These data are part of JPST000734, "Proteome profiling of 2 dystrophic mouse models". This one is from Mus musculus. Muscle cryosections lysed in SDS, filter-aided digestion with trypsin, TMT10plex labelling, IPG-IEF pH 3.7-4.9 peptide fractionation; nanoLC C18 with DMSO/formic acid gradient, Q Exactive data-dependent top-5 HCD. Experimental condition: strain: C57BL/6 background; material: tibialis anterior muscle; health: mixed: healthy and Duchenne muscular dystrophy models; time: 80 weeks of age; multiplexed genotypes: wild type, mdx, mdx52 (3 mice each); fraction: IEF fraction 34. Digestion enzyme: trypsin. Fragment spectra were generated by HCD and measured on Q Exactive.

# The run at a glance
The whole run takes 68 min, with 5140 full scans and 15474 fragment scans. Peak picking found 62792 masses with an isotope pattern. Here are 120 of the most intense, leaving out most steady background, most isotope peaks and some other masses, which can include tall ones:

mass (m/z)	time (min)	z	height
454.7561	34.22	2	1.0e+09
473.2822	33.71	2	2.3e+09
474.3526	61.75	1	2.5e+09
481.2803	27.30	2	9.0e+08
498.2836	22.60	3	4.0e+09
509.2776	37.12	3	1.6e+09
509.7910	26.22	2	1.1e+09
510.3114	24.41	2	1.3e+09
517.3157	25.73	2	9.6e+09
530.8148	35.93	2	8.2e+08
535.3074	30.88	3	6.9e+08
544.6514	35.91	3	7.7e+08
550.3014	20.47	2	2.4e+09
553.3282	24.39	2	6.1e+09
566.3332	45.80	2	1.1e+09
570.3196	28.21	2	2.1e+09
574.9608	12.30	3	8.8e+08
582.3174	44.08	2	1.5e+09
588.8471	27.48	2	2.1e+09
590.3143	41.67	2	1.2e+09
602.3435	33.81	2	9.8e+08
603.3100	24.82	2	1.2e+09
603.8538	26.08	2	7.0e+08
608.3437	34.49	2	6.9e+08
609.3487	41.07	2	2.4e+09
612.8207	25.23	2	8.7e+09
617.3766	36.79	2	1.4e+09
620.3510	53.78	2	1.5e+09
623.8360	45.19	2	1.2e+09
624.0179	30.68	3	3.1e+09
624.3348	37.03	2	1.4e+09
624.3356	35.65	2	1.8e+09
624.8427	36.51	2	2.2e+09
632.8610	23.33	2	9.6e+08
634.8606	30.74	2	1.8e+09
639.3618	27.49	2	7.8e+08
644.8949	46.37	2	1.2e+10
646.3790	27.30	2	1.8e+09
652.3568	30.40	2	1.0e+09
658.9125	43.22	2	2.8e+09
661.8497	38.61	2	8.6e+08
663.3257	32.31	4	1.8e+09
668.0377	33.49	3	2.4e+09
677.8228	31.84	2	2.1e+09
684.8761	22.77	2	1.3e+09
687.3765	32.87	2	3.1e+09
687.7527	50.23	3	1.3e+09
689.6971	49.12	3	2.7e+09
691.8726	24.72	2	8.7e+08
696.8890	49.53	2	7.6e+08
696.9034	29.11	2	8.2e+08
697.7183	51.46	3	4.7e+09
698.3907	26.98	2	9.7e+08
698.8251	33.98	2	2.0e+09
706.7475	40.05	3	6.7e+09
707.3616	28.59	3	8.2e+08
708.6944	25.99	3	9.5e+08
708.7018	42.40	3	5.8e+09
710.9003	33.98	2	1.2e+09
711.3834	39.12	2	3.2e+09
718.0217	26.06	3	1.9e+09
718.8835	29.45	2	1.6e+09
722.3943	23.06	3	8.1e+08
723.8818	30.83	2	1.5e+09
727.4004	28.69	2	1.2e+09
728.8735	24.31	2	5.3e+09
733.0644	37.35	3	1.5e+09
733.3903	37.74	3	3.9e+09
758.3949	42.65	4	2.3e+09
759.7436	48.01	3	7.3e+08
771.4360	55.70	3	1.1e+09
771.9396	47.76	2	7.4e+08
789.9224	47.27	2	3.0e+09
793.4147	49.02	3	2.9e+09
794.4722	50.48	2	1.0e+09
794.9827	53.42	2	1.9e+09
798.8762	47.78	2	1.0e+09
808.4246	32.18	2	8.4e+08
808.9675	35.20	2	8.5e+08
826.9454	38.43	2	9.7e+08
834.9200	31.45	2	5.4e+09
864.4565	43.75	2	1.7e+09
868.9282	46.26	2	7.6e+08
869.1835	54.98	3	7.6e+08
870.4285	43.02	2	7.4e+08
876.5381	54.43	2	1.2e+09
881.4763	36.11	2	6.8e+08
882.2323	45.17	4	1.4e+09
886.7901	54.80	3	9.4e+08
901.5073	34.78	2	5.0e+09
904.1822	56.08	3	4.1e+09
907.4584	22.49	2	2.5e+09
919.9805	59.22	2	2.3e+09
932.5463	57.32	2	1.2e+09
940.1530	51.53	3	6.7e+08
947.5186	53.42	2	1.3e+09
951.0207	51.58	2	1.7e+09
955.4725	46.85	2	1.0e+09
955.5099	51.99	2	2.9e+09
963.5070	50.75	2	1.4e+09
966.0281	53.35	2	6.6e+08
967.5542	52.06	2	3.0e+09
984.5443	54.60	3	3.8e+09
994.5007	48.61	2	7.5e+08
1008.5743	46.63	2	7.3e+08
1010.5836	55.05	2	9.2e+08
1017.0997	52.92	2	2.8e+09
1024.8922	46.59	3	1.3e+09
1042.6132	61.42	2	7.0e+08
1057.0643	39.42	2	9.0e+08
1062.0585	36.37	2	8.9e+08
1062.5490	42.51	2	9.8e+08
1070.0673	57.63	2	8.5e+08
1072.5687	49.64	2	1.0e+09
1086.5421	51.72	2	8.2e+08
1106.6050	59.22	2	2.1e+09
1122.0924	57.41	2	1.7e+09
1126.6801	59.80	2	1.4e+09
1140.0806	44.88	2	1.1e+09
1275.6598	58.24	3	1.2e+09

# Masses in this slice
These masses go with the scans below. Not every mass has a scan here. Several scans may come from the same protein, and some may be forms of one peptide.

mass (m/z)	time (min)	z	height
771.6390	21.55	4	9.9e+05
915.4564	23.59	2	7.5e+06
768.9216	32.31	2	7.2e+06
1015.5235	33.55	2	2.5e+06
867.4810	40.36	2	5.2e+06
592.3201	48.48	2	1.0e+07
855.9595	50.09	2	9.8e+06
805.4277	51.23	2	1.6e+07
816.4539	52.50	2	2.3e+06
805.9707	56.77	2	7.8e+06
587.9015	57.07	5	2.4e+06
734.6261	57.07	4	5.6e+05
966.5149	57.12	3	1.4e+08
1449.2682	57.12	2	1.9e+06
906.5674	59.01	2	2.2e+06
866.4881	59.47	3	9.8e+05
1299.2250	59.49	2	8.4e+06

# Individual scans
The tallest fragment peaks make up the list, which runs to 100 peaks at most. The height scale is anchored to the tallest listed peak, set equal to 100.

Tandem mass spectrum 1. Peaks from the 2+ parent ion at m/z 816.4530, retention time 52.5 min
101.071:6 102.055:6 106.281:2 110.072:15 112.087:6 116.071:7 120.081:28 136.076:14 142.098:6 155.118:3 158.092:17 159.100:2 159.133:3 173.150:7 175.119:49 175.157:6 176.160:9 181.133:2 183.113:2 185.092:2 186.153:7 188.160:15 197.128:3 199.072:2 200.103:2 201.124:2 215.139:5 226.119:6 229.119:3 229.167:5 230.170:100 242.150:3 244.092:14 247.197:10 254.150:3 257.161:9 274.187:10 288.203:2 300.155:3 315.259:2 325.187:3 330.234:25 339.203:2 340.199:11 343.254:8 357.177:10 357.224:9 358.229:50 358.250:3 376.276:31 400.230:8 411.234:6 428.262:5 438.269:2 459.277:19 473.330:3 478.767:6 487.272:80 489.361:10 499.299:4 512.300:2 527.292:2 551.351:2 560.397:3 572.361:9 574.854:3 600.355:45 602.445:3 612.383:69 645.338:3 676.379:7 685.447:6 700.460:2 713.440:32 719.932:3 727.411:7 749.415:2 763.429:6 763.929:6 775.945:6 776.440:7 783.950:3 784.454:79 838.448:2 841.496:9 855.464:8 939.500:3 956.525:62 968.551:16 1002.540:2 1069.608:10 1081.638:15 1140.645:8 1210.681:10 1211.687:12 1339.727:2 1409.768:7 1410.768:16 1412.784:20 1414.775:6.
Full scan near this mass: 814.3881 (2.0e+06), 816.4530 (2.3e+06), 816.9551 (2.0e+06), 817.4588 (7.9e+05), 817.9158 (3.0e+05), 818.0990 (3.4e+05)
Peak annotations:
y1+ 175.12
y2+ 274.19
y6+ 676.38
b1+ 358.23
b2+ 487.27
b3+ 600.36
b4+ 713.44
b5+ 841.50
b6+ 956.53
b7+ 1069.61
b8+ 1140.65
y1-NH3+ 158.09
y2-NH3+ 257.16
b6-NH3+ 939.50
a1+ 330.23
a2+ 459.28
a3+ 572.36
a4+ 685.45
int. DLA 300.16
int. IQD 357.18
Imm-Q 101.07
Imm-E 102.06
Imm-R-NH3 112.09
cleaved tag 230.17
Top hit: (tmt)-QEIIQDLASMVR
Match confidence: moderate
Lower-ranked matches: (tmt)-QEIIQDLAAM(ox)VR (very weak)

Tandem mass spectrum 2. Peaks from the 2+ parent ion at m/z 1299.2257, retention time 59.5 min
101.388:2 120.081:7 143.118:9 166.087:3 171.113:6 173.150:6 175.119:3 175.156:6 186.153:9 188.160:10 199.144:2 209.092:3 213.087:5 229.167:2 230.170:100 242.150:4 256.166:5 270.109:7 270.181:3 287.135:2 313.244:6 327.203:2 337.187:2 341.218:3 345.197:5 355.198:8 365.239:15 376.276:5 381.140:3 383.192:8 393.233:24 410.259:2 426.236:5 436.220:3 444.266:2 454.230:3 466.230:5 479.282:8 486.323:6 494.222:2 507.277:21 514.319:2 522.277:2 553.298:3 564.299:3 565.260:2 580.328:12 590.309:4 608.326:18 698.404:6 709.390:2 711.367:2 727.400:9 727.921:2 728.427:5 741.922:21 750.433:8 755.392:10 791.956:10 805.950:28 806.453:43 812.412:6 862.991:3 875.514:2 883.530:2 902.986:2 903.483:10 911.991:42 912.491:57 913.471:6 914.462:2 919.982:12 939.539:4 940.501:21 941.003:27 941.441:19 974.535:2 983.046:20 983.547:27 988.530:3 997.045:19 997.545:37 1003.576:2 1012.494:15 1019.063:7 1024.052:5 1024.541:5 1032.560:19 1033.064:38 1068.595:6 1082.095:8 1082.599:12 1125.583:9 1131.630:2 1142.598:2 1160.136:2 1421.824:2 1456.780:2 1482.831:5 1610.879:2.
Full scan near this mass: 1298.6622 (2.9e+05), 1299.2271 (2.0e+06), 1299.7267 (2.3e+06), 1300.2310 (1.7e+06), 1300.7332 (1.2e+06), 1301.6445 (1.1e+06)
Peak annotations:
y1+ 166.09
b1+ 393.23
b2+ 507.28
b3+ 608.33
b4+ 755.39
b5+ 812.41
b7+ 1012.49
b8+ 1125.58
b9+ 1482.83
b10+ 1610.88
b10++ 805.95
b12++ 911.99
b13++ 940.50
b14++ 997.05
b15++ 1032.56
b16++ 1082.10
b17++ 1131.63
b18++ 1160.14
y12-NH3++ 728.43
b3-H2O+ 590.31
b12-H2O++ 902.99
b12-NH3++ 903.48
b14-NH3++ 988.53
b15-NH3++ 1024.05
a1+ 365.24
a2+ 479.28
a3+ 580.33
a4+ 727.40
int. GIA 242.15
int. VVG 256.17
int. PDG 270.11
int. AVV 270.18
int. AVVG 327.20
int. GIAV 341.22
int. PDGI 383.19
int. PDGIA 454.23
int. PDGIAV 553.30
int. K(tmt)QPD 698.40
Imm-F 120.08
cleaved tag 230.17
b10++ isotope 806.45
b12++ isotope 912.49
b13++ isotope 941.00
b14++ isotope 997.55
b15++ isotope 1033.06
b16++ isotope 1082.60
Top hit: (tmt)-YNTFGEALK(tmt)QPDGIAVVGIF
Match confidence: very strong

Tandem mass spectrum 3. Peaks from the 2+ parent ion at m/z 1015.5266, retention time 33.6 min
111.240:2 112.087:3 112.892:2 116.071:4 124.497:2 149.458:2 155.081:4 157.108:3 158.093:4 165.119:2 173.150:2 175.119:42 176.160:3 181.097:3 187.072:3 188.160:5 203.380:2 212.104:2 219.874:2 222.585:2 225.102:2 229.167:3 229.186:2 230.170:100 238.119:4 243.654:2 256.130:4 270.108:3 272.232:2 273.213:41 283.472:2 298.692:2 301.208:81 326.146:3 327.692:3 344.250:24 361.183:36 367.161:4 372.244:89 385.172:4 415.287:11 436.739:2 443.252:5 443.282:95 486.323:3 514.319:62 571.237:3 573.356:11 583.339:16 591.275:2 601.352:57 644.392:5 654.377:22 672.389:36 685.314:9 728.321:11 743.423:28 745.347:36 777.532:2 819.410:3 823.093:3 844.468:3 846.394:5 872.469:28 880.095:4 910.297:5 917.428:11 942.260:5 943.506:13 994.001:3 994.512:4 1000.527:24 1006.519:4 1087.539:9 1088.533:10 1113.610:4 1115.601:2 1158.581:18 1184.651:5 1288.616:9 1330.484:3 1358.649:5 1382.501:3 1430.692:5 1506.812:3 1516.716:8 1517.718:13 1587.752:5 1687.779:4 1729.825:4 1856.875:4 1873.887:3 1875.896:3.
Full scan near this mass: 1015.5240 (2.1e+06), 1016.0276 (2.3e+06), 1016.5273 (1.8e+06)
Peak annotations:
y1+ 175.12
y3+ 361.18
y5+ 591.28
y7+ 745.35
y8+ 846.39
y9+ 917.43
y11+ 1087.54
y12+ 1158.58
y14+ 1358.65
y16+ 1516.72
y17+ 1587.75
y19+ 1729.83
b1+ 301.21
b2+ 372.24
b3+ 443.28
b4+ 514.32
b5+ 601.35
b6+ 672.39
b7+ 743.42
b8+ 872.47
b9+ 943.51
b10+ 1000.53
b11+ 1113.61
b12+ 1184.65
y1-H2O+ 157.11
y1-NH3+ 158.09
y7-NH3+ 728.32
b5-H2O+ 583.34
b6-H2O+ 654.38
a1+ 273.21
a2+ 344.25
a3+ 415.29
a4+ 486.32
a5+ 573.36
a6+ 644.39
a8+ 844.47
parent-H2O++ 1006.52
int. PG 155.08
int. EG 187.07
int. TPG-H2O 238.12
int. TPG 256.13
int. PGTE 385.17
int. PGTEGE 571.24
Imm-R-NH3 112.09
cleaved tag 230.17
y11+ isotope 1088.53
y16+ isotope 1517.72
Top hit: (tmt)-AAAASAAEAGIATPGTEGER
Match confidence: very strong

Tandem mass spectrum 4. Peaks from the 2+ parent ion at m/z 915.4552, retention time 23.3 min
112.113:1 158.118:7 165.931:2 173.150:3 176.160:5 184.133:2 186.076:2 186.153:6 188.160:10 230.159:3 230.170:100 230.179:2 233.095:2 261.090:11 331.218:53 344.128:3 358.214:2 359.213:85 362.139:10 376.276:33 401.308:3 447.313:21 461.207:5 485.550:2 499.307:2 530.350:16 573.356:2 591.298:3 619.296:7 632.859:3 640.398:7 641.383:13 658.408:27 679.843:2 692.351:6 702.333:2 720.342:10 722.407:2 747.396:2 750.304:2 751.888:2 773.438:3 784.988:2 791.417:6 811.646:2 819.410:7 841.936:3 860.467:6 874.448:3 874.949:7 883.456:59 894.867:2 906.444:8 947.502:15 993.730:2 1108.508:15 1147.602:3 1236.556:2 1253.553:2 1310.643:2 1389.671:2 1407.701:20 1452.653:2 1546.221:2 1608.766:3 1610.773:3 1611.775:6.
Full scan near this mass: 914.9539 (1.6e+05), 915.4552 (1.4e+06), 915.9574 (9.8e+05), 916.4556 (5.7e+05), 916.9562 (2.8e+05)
Peak annotations:
y1+ 376.28
y2+ 447.31
y4+ 722.41
b1+ 359.21
b3+ 619.30
b4+ 720.34
b5+ 819.41
b6+ 906.44
b8+ 1108.51
b9+ 1236.56
y3-CH4SO+ 530.35
y4-CH4SO+ 658.41
y5-CH4SO+ 773.44
y6-CH4SO+ 860.47
y7-CH4SO+ 947.50
y10-CH4SO+ 1310.64
y11-CH4SO+ 1407.70
b4-H2O+ 702.33
a1+ 331.22
a3+ 591.30
a4+ 692.35
a5+ 791.42
parent-CH4SO++ 883.46
int. PM(diox)T-H2O 344.13
int. PM(diox)T 362.14
int. PM(diox)TV 461.21
cleaved tag 230.17
Top hit: (tmt)-EPM(diox)TVSSDQM(ox)AK(tmt)
Match confidence: strong

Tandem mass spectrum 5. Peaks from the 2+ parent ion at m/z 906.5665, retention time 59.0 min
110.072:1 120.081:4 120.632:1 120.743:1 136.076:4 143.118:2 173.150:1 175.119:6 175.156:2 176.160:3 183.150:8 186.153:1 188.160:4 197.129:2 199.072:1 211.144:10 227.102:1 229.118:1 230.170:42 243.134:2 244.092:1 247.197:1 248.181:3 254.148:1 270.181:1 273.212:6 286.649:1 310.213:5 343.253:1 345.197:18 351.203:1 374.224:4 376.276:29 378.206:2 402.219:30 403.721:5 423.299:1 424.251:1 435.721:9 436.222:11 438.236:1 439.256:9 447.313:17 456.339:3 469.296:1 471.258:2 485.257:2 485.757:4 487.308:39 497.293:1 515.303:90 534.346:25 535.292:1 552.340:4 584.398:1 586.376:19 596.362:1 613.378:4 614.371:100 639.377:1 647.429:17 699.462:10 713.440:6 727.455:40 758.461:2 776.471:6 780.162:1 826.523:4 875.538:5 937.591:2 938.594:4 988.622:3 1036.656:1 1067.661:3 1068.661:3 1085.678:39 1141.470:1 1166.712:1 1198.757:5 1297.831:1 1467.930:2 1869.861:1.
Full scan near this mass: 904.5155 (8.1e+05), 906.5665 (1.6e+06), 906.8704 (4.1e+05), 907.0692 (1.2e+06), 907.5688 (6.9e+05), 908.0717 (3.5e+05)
Peak annotations:
y1+ 376.28
y2+ 447.31
y3+ 534.35
y4+ 647.43
y5+ 776.47
y6+ 875.54
y7+ 988.62
y8+ 1085.68
y9+ 1198.76
y10+ 1297.83
y12+ 1467.93
b1+ 345.20
b2+ 402.22
b3+ 515.30
b4+ 614.37
b5+ 727.46
b7+ 937.59
b8+ 1036.66
y5-H2O+ 758.46
y8-H2O+ 1067.66
b3-H2O+ 497.29
b4-H2O+ 596.36
a2+ 374.22
a3+ 487.31
a4+ 586.38
a5+ 699.46
int. IP-CO 183.15
int. IP 211.14
int. VE 229.12
int. EL 243.13
int. GLV 270.18
int. VIP 310.21
int. LVIP 423.30
int. PLVE 439.26
int. PLVEL 552.34
cleaved tag 230.17
y8-H2O+ isotope 1068.66
Top hit: (tmt)-DGLVIPLVELSAK(tmt)
Match confidence: very strong

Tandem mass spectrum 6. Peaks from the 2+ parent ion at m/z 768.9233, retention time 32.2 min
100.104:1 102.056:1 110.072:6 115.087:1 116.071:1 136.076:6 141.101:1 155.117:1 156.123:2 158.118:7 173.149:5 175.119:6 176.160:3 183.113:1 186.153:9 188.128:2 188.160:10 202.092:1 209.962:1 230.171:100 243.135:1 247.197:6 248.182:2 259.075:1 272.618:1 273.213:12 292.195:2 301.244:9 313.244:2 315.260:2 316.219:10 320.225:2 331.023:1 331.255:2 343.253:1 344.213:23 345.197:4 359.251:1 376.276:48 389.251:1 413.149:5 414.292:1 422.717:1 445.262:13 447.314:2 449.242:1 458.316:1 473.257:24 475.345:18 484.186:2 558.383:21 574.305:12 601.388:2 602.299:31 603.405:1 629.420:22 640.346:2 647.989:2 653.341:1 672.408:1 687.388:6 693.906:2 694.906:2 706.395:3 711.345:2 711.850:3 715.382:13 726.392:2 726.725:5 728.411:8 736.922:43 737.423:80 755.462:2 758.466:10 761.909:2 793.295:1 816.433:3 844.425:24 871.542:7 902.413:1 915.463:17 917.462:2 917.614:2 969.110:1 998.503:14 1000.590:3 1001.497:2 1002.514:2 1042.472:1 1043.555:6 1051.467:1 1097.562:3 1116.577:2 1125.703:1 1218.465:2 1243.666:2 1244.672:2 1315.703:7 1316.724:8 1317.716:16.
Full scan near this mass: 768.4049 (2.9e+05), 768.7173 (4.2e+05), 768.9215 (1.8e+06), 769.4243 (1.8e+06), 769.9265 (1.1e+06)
Peak annotations:
y1+ 376.28
y2+ 475.35
b1+ 344.21
b2+ 473.26
b3+ 602.30
b4+ 715.38
b5+ 844.43
b6+ 915.46
y1-NH3+ 359.25
y2-NH3+ 458.32
y3-CH4SO+ 558.38
y4-CH4SO+ 629.42
y5-CH4SO+ 758.47
y6-CH4SO+ 871.54
y7-CH4SO+ 1000.59
b7-CH4SO+ 998.50
b8-CH4SO+ 1097.56
a1+ 316.22
a2+ 445.26
a3+ 574.31
a4+ 687.39
a5+ 816.43
parent-CH4SO++ 736.92
Imm-E 102.06
cleaved tag 230.17
Top hit: (tmt)-NEELEAM(ox)VK(tmt)
Match confidence: very strong

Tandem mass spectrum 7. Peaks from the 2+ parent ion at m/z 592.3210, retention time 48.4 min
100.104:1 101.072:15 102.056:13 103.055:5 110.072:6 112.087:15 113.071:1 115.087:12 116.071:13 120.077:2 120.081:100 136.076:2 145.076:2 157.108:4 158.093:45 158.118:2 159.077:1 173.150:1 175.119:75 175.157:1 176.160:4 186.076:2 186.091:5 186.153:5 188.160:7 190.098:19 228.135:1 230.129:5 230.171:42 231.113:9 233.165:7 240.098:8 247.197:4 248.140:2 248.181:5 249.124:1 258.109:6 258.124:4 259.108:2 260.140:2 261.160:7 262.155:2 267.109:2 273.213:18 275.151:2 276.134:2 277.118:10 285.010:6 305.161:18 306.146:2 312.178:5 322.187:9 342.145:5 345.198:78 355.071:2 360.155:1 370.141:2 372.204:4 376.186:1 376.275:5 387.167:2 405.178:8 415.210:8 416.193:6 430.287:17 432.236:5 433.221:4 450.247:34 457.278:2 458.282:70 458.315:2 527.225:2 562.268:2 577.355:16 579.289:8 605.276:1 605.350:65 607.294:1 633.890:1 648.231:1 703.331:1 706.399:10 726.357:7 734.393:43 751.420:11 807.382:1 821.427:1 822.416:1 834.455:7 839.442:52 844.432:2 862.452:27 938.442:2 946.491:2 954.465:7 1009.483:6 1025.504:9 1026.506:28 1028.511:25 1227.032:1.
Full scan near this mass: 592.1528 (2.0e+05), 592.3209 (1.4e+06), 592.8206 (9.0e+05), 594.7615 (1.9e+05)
Peak annotations:
y1+ 175.12
y2+ 322.19
y3+ 450.25
y4+ 579.29
y5+ 726.36
y6+ 839.44
b1+ 345.20
b2+ 458.28
b3+ 605.35
b4+ 734.39
b5+ 862.45
y1-H2O+ 157.11
y1-NH3+ 158.09
y2-NH3+ 305.16
y3-H2O+ 432.24
y3-NH3+ 433.22
y4-NH3+ 562.27
y6-H2O+ 821.43
y6-NH3+ 822.42
a2+ 430.29
a3+ 577.36
a4+ 706.40
a5+ 834.46
int. LF-CO 233.17
int. EQ-H2O 240.10
int. QF-CO 248.14
int. FE-CO 249.12
int. EQ 258.11
int. FE-H2O 259.11
int. LF 261.16
int. QF 276.13
int. FE 277.12
int. FEQ-H2O 387.17
int. FEQ 405.18
Imm-Q 101.07
Imm-E 102.06
Imm-R-NH3 112.09
Imm-F 120.08
cleaved tag 230.17
Top hit: (tmt)-DLFEQFR
Match confidence: very strong

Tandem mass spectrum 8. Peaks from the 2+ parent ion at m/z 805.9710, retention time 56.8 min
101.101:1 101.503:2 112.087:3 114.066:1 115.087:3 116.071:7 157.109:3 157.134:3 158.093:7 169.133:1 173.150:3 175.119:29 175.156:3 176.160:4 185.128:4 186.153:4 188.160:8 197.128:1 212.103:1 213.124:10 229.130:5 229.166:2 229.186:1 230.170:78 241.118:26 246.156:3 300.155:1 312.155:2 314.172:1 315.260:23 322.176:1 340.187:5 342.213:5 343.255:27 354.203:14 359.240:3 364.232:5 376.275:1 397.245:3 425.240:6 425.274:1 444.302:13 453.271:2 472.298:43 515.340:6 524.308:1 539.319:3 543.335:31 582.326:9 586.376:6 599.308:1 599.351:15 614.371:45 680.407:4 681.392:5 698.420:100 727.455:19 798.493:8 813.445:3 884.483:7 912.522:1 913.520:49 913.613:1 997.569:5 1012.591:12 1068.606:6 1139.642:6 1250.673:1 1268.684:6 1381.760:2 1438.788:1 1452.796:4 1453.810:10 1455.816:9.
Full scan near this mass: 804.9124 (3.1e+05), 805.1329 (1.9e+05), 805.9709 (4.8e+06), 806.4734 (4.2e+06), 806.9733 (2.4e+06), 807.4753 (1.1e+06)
Peak annotations:
y1+ 175.12
y2+ 246.16
y3+ 359.24
y5+ 599.35
y6+ 698.42
y7+ 813.45
y8+ 884.48
y9+ 997.57
y10+ 1068.61
y11+ 1139.64
y12+ 1268.68
b1+ 343.26
b2+ 472.30
b3+ 543.34
b4+ 614.37
b5+ 727.46
b6+ 798.49
b7+ 913.52
b8+ 1012.59
y1-H2O+ 157.11
y1-NH3+ 158.09
y2-NH3+ 229.13
y3-NH3+ 342.21
y5-NH3+ 582.33
y6-H2O+ 680.41
y6-NH3+ 681.39
y12-H2O+ 1250.67
a1+ 315.26
a2+ 444.30
a3+ 515.34
a4+ 586.38
int. AL-CO 157.13
int. VP-CO 169.13
int. AL 185.13
int. VP 197.13
int. PE(me)-CO 213.12
int. PE(me) 241.12
int. LAD 300.16
int. DVP 312.16
int. VPE(me)-H2O 322.18
int. VPE(me) 340.19
int. PE(me)L 354.20
int. PE(me)LA 425.24
int. VPE(me)L 453.27
Imm-R-NH3 112.09
cleaved tag 230.17
Top hit: (tmt)-LEAALADVPE(me)LAR
Match confidence: strong

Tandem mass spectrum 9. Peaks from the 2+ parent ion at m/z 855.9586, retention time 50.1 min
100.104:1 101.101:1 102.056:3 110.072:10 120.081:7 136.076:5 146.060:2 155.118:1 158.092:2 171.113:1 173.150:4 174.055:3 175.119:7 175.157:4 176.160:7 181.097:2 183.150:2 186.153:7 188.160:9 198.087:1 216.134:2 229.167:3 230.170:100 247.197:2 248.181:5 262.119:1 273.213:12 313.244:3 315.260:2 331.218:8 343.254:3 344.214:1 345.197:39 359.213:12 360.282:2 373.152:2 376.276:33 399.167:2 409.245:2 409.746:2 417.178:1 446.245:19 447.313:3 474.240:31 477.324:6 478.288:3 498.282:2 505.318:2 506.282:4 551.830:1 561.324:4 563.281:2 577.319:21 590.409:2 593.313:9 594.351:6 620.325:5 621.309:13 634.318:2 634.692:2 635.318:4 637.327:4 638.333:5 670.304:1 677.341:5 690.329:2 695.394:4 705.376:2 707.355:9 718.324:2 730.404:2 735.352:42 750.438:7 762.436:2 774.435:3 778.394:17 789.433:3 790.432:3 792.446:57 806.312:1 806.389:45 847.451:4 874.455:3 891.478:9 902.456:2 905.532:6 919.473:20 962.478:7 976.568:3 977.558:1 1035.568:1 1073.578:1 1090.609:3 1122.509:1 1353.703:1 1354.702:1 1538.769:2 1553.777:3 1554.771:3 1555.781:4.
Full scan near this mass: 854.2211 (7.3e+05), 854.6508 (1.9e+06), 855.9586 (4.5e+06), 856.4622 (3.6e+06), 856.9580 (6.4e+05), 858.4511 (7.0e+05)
Peak annotations:
y1+ 376.28
y2+ 594.35
y3+ 695.39
y4+ 792.45
y5+ 905.53
y6+ 976.57
y7+ 1090.61
b1+ 345.20
b2+ 474.24
b3+ 621.31
b4+ 735.35
b5+ 806.39
b6+ 919.47
y2-NH3+ 577.32
y4-H2O+ 774.44
y7-NH3+ 1073.58
b4-NH3+ 718.32
a2+ 446.25
a3+ 593.31
a4+ 707.36
a5+ 778.39
a6+ 891.48
parent-NH3++ 847.45
int. FN 262.12
int. PTW(diox)-H2O 399.17
int. PTW(diox) 417.18
Imm-E 102.06
Imm-F 120.08
cleaved tag 230.17
Top hit: (tmt)-DEFNALPTW(diox)K(tmt)
Match confidence: strong

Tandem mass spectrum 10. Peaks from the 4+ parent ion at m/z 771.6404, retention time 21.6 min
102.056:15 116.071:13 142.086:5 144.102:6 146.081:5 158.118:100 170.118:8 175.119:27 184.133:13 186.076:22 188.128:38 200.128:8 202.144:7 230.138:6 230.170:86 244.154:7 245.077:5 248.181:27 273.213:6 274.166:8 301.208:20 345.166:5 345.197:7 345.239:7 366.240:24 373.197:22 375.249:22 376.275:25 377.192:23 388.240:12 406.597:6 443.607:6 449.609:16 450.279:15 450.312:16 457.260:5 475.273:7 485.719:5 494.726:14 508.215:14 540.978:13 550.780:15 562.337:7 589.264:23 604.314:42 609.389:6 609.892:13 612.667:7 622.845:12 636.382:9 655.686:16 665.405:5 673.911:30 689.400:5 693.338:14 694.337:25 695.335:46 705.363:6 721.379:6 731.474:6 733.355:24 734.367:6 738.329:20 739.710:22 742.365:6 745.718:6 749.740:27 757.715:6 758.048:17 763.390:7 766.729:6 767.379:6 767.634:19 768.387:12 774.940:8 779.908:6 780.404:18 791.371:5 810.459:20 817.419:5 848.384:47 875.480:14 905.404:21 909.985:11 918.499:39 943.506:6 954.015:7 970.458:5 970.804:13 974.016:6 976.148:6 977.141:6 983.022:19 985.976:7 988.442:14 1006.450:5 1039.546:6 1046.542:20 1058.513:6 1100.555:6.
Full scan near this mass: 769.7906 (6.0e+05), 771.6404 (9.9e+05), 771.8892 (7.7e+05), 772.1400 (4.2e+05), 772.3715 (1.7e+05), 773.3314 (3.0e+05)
Peak annotations:
y1+ 175.12
y5+ 731.47
y5++ 366.24
y7++ 609.39
y7+++ 406.60
y8++ 673.91
y8+++ 449.61
y10++ 774.94
y11++ 810.46
y13++ 918.50
y13+++ 612.67
y14++ 954.02
y16++ 1039.55
b1+ 301.21
b2+ 388.24
b3+ 475.27
b4+ 604.31
b5+ 733.36
b6+ 848.38
b7+ 905.40
b8+ 1006.45
y8-NH3++ 665.41
y13-NH3++ 909.99
y15-NH3++ 974.02
b3-H2O+ 457.26
b8-H2O+ 988.44
a1+ 273.21
a5+ 705.36
parent-NH3++++ 767.38
Imm-E 102.06
cleaved tag 230.17
parent-NH3++++ isotope 767.63
Top hit: (tmt)-ASSEEDGTNGASEASDEK(tmt)EAAGK(tmt)R
Match confidence: very strong

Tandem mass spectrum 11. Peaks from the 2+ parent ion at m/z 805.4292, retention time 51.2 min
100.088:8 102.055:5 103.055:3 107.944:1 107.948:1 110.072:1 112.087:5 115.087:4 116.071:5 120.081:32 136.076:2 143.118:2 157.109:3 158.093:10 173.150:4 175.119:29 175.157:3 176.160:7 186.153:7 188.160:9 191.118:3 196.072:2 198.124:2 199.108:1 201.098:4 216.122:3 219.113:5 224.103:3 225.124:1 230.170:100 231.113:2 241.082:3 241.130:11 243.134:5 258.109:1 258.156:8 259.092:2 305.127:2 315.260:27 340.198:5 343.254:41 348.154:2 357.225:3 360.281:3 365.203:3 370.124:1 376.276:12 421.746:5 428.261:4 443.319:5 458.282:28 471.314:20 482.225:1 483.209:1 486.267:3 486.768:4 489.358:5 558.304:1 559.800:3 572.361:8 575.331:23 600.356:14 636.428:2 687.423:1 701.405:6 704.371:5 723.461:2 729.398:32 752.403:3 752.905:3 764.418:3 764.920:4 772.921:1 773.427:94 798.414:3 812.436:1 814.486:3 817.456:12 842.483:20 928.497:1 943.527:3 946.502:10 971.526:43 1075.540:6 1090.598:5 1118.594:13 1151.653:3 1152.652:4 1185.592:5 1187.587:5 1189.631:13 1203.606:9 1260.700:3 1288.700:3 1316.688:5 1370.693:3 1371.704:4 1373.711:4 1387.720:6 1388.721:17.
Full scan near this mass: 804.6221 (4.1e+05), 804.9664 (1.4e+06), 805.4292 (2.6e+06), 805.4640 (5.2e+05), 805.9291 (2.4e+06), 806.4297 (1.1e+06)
Peak annotations:
y1+ 175.12
b1+ 343.25
b2+ 471.31
b3+ 600.36
b4+ 729.40
b5+ 842.48
b6+ 971.53
b7+ 1118.59
b8+ 1189.63
b9+ 1288.70
y1-H2O+ 157.11
y1-NH3+ 158.09
y2-CH4SO+ 258.16
y2-NH3+ 305.13
y3-CH4SO+ 357.23
y4-CH4SO+ 428.26
y5-CH4SO+ 575.33
y6-CH4SO+ 704.37
y7-CH4SO+ 817.46
y8-CH4SO+ 946.50
y9-CH4SO+ 1075.54
y10-CH4SO+ 1203.61
a1+ 315.26
a2+ 443.32
a3+ 572.36
a4+ 701.41
a5+ 814.49
a6+ 943.53
a7+ 1090.60
a9+ 1260.70
parent-CH4SO++ 773.43
int. EFA 348.15
Imm-E 102.06
Imm-R-NH3 112.09
Imm-F 120.08
cleaved tag 230.17
Top hit: (tmt)-LQEELEFAVM(ox)R
Match confidence: very strong

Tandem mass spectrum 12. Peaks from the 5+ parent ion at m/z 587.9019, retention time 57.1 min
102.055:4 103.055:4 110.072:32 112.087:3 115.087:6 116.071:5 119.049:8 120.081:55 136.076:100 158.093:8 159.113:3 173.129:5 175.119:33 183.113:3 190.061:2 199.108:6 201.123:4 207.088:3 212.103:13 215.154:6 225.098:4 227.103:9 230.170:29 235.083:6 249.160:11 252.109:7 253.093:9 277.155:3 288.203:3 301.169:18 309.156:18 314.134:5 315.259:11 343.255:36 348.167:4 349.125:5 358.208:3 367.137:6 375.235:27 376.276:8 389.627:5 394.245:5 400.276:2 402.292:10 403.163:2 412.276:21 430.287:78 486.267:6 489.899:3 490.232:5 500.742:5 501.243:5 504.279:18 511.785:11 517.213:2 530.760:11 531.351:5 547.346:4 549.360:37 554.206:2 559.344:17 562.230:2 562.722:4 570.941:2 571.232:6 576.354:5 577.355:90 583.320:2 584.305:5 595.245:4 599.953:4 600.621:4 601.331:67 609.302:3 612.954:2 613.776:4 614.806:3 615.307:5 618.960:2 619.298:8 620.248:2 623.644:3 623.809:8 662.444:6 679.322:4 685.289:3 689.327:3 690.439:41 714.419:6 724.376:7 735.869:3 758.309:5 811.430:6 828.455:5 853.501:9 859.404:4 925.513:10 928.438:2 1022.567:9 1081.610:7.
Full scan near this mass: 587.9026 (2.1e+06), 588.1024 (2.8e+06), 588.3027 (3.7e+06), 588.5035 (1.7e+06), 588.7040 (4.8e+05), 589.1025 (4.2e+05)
Peak annotations:
y1+ 175.12
y2+ 288.20
y3+ 375.24
y4+ 504.28
y5+ 601.33
y5++ 301.17
y6+ 714.42
y7+ 828.46
y8+ 925.51
y9+ 1022.57
y9++ 511.79
y15++ 859.40
y16+++ 618.96
b1+ 343.26
b2+ 430.29
b3+ 577.36
b4+ 690.44
b5+ 853.50
b7+ 1081.61
b10++ 724.38
y1-NH3+ 158.09
y3-NH3+ 358.21
y4-H2O+ 486.27
y5-H2O+ 583.32
y7-NH3+ 811.43
y12-H2O++ 679.32
y13-H2O++ 735.87
b2-H2O+ 412.28
b3-H2O+ 559.34
a1+ 315.26
a2+ 402.29
a3+ 549.36
a4+ 662.44
int. SL-CO 173.13
int. SL-H2O 183.11
int. PE-CO 199.11
int. SL 201.12
int. PN 212.10
int. DH-CO 225.10
int. PE 227.10
int. LY-CO 249.16
int. HN 252.11
int. DH 253.09
int. LY 277.16
int. PPN 309.16
int. PES 314.13
int. DHN 367.14
Imm-E 102.06
Imm-H 110.07
Imm-R-NH3 112.09
Imm-F 120.08
Imm-Y 136.08
cleaved tag 230.17
Top hit: (tmt)-LSFLYLDHNDLESVPPNLPESLR + a calcium ion in place of two protons (+37.947 Da) (site open)
Match confidence: strong

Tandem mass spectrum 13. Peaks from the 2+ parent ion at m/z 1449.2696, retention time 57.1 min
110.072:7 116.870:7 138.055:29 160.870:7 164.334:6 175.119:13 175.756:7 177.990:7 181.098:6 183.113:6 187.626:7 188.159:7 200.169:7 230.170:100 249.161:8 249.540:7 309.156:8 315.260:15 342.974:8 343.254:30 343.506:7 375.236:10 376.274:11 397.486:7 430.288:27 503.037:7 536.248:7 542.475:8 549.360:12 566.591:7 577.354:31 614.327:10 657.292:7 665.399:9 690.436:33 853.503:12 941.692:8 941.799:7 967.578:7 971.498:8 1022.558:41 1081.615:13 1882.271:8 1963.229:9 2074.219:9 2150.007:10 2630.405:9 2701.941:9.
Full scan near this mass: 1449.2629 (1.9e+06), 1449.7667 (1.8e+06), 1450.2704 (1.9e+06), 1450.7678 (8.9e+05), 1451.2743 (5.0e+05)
Against scan 12, this peptide measures about 37.95 Da lighter. The peaks in common include that scan's b2+, b3+, b4+, b5+, b7+, y1+, y3+ and y9+.
Peak annotations:
y1+ 175.12
y3+ 375.24
y9+ 1022.56
b1+ 343.25
b2+ 430.29
b3+ 577.35
b4+ 690.44
b5+ 853.50
b7+ 1081.62
a1+ 315.26
a3+ 549.36
int. PPN 309.16
Imm-H 110.07
cleaved tag 230.17
Top hit: (tmt)-LSFLYLDHNDLESVPPNLPESLR
Match confidence: strong

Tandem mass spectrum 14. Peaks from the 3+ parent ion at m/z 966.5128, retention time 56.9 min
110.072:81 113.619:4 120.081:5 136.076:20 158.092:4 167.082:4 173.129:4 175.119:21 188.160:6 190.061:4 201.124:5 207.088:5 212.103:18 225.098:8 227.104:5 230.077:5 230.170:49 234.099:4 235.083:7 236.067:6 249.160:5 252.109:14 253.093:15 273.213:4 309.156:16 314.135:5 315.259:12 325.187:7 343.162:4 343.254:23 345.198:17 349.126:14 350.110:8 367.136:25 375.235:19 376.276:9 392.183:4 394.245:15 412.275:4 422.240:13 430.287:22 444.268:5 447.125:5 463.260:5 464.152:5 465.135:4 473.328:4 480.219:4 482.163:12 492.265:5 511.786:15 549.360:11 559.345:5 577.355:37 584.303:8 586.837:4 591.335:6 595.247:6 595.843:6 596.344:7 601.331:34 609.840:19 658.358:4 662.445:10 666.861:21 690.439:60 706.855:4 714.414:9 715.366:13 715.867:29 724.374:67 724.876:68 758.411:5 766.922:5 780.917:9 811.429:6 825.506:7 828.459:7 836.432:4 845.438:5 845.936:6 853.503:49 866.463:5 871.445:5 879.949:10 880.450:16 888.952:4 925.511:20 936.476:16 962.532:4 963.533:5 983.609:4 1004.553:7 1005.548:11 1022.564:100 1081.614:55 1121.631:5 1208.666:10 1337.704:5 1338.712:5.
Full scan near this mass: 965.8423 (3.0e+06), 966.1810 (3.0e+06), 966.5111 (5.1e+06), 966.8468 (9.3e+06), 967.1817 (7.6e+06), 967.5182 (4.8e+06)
Same neutral mass as scan 13, in a different charge state and at about the same time. Recurring here: scan 13's b2+, b3+, b4+, b5+, b7+, y1+, y3+ and y9+.
Peak annotations:
y1+ 175.12
y3+ 375.24
y5+ 601.33
y6+ 714.41
y7+ 828.46
y8+ 925.51
y8++ 463.26
y9+ 1022.56
y9++ 511.79
y10+ 1121.63
y11+ 1208.67
y12+ 1337.70
b1+ 343.25
b2+ 430.29
b3+ 577.36
b4+ 690.44
b5+ 853.50
b7+ 1081.61
b8++ 609.84
b9++ 666.86
b10++ 724.37
b11++ 780.92
b12++ 845.44
b13++ 888.95
y1-NH3+ 158.09
y5-NH3+ 584.30
y7-NH3+ 811.43
y9-H2O+ 1004.55
b2-H2O+ 412.28
b3-H2O+ 559.35
b10-H2O++ 715.37
b10-NH3++ 715.87
b12-H2O++ 836.43
b13-H2O++ 879.95
a1+ 315.26
a3+ 549.36
a4+ 662.45
a5+ 825.51
int. SL-CO 173.13
int. SL 201.12
int. PN 212.10
int. DH-CO 225.10
int. PE 227.10
int. ND 230.08
int. HN 252.11
int. DH 253.09
int. PPN 309.16
int. PES 314.14
int. PNL 325.19
int. NDL 343.16
int. DHN 367.14
int. YLD 392.18
int. PPNL 422.24
int. LDHN 480.22
int. DHND 482.16
Imm-H 110.07
Imm-F 120.08
Imm-Y 136.08
cleaved tag 230.17
b10++ isotope 724.88
b12++ isotope 845.94
b13-H2O++ isotope 880.45
y12+ isotope 1338.71
Top hit: (tmt)-LSFLYLDHNDLESVPPNLPESLR
Match confidence: very strong

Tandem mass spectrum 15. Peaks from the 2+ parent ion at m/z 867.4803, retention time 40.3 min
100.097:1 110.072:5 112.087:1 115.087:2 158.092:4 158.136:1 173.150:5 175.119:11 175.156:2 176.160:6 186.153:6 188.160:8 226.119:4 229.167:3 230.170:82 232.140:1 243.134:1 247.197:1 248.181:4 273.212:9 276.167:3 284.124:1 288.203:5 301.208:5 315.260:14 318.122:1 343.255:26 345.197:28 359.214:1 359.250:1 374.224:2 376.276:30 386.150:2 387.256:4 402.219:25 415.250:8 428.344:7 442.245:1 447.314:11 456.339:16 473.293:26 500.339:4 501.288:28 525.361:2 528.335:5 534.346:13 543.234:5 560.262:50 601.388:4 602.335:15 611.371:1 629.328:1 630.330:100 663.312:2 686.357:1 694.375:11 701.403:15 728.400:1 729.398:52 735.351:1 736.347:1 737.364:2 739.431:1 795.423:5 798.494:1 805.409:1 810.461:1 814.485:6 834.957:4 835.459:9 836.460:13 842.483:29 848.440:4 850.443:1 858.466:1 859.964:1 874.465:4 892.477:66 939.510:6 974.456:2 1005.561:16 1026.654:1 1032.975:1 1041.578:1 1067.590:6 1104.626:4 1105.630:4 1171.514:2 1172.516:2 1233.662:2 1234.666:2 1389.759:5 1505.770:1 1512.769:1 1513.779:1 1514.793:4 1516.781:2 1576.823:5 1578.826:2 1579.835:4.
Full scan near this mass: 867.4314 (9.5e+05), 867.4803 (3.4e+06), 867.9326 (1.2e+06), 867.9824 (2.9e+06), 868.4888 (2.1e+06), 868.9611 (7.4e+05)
Peak annotations:
y1+ 376.28
y2+ 447.31
y3+ 534.35
y4+ 694.38
y5+ 795.42
y6+ 892.48
y7+ 1005.56
y8+ 1104.63
y9+ 1233.66
y11+ 1389.76
b1+ 345.20
b2+ 402.22
b3+ 501.29
b4+ 630.33
b5+ 729.40
b6+ 842.48
y1-NH3+ 359.25
y6-H2O+ 874.47
a2+ 374.22
a3+ 473.29
a4+ 602.34
a5+ 701.40
a6+ 814.49
parent-H2O++ 858.47
cleaved tag 230.17
y8+ isotope 1105.63
y9+ isotope 1234.67
Top hit: (tmt)-DGVEVLPTC(cam)SAK(tmt)
Match confidence: very strong

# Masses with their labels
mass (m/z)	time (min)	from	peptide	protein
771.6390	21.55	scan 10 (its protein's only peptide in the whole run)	(tmt)-ASSEEDGTNGASEASDEK(tmt)EAAGK(tmt)R	Hacd1 (rests on one peptide)
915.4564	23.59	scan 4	(tmt)-EPM(diox)TVSSDQM(ox)AK(tmt)	Ca3
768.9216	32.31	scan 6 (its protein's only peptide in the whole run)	(tmt)-NEELEAM(ox)VK(tmt)	Myl10 (rests on one peptide)
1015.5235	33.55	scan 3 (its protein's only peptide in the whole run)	(tmt)-AAAASAAEAGIATPGTEGER	Psmd4 (or a close relative) (rests on one peptide)
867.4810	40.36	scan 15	(tmt)-DGVEVLPTC(cam)SAK(tmt)	Tacc2
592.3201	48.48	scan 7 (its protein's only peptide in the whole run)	(tmt)-DLFEQFR	Dym (rests on one peptide)
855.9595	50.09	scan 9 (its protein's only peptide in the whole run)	(tmt)-DEFNALPTW(diox)K(tmt)	Svil (rests on one peptide)
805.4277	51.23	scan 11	(tmt)-LQEELEFAVM(ox)R	Tacc2
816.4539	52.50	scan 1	(tmt)-QEIIQDLASMVR (uncertain)	-
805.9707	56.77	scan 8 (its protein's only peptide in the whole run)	(tmt)-LEAALADVPE(me)LAR	Gbe1 (rests on one peptide)
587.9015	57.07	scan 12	(tmt)-LSFLYLDHNDLESVPPNLPESLR plus a calcium ion in place of two protons (+37.947 Da), site not determined	Ogn
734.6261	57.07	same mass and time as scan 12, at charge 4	(tmt)-LSFLYLDHNDLESVPPNLPESLR plus a calcium ion in place of two protons (+37.947 Da), site not determined	Ogn
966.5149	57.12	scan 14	(tmt)-LSFLYLDHNDLESVPPNLPESLR	Ogn
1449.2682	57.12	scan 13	(tmt)-LSFLYLDHNDLESVPPNLPESLR	Ogn
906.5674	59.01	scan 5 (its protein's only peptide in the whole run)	(tmt)-DGLVIPLVELSAK(tmt)	Zswim8 (rests on one peptide)
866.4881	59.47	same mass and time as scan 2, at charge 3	(tmt)-YNTFGEALK(tmt)QPDGIAVVGIF	Ca3
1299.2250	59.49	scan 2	(tmt)-YNTFGEALK(tmt)QPDGIAVVGIF	Ca3

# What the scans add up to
- Scans 2 and 4: 2 peptides of Carbonic anhydrase 3 (Ca3, P16015). These scans cover residues 127-146 and 213-224 of its 260 residues.
- Scans 11 and 15: 2 peptides of Transforming, acidic coiled-coil containing protein 2 (Tacc2, E9Q8T1). These scans cover residues 272-283 and 2609-2619 of its 2879 residues.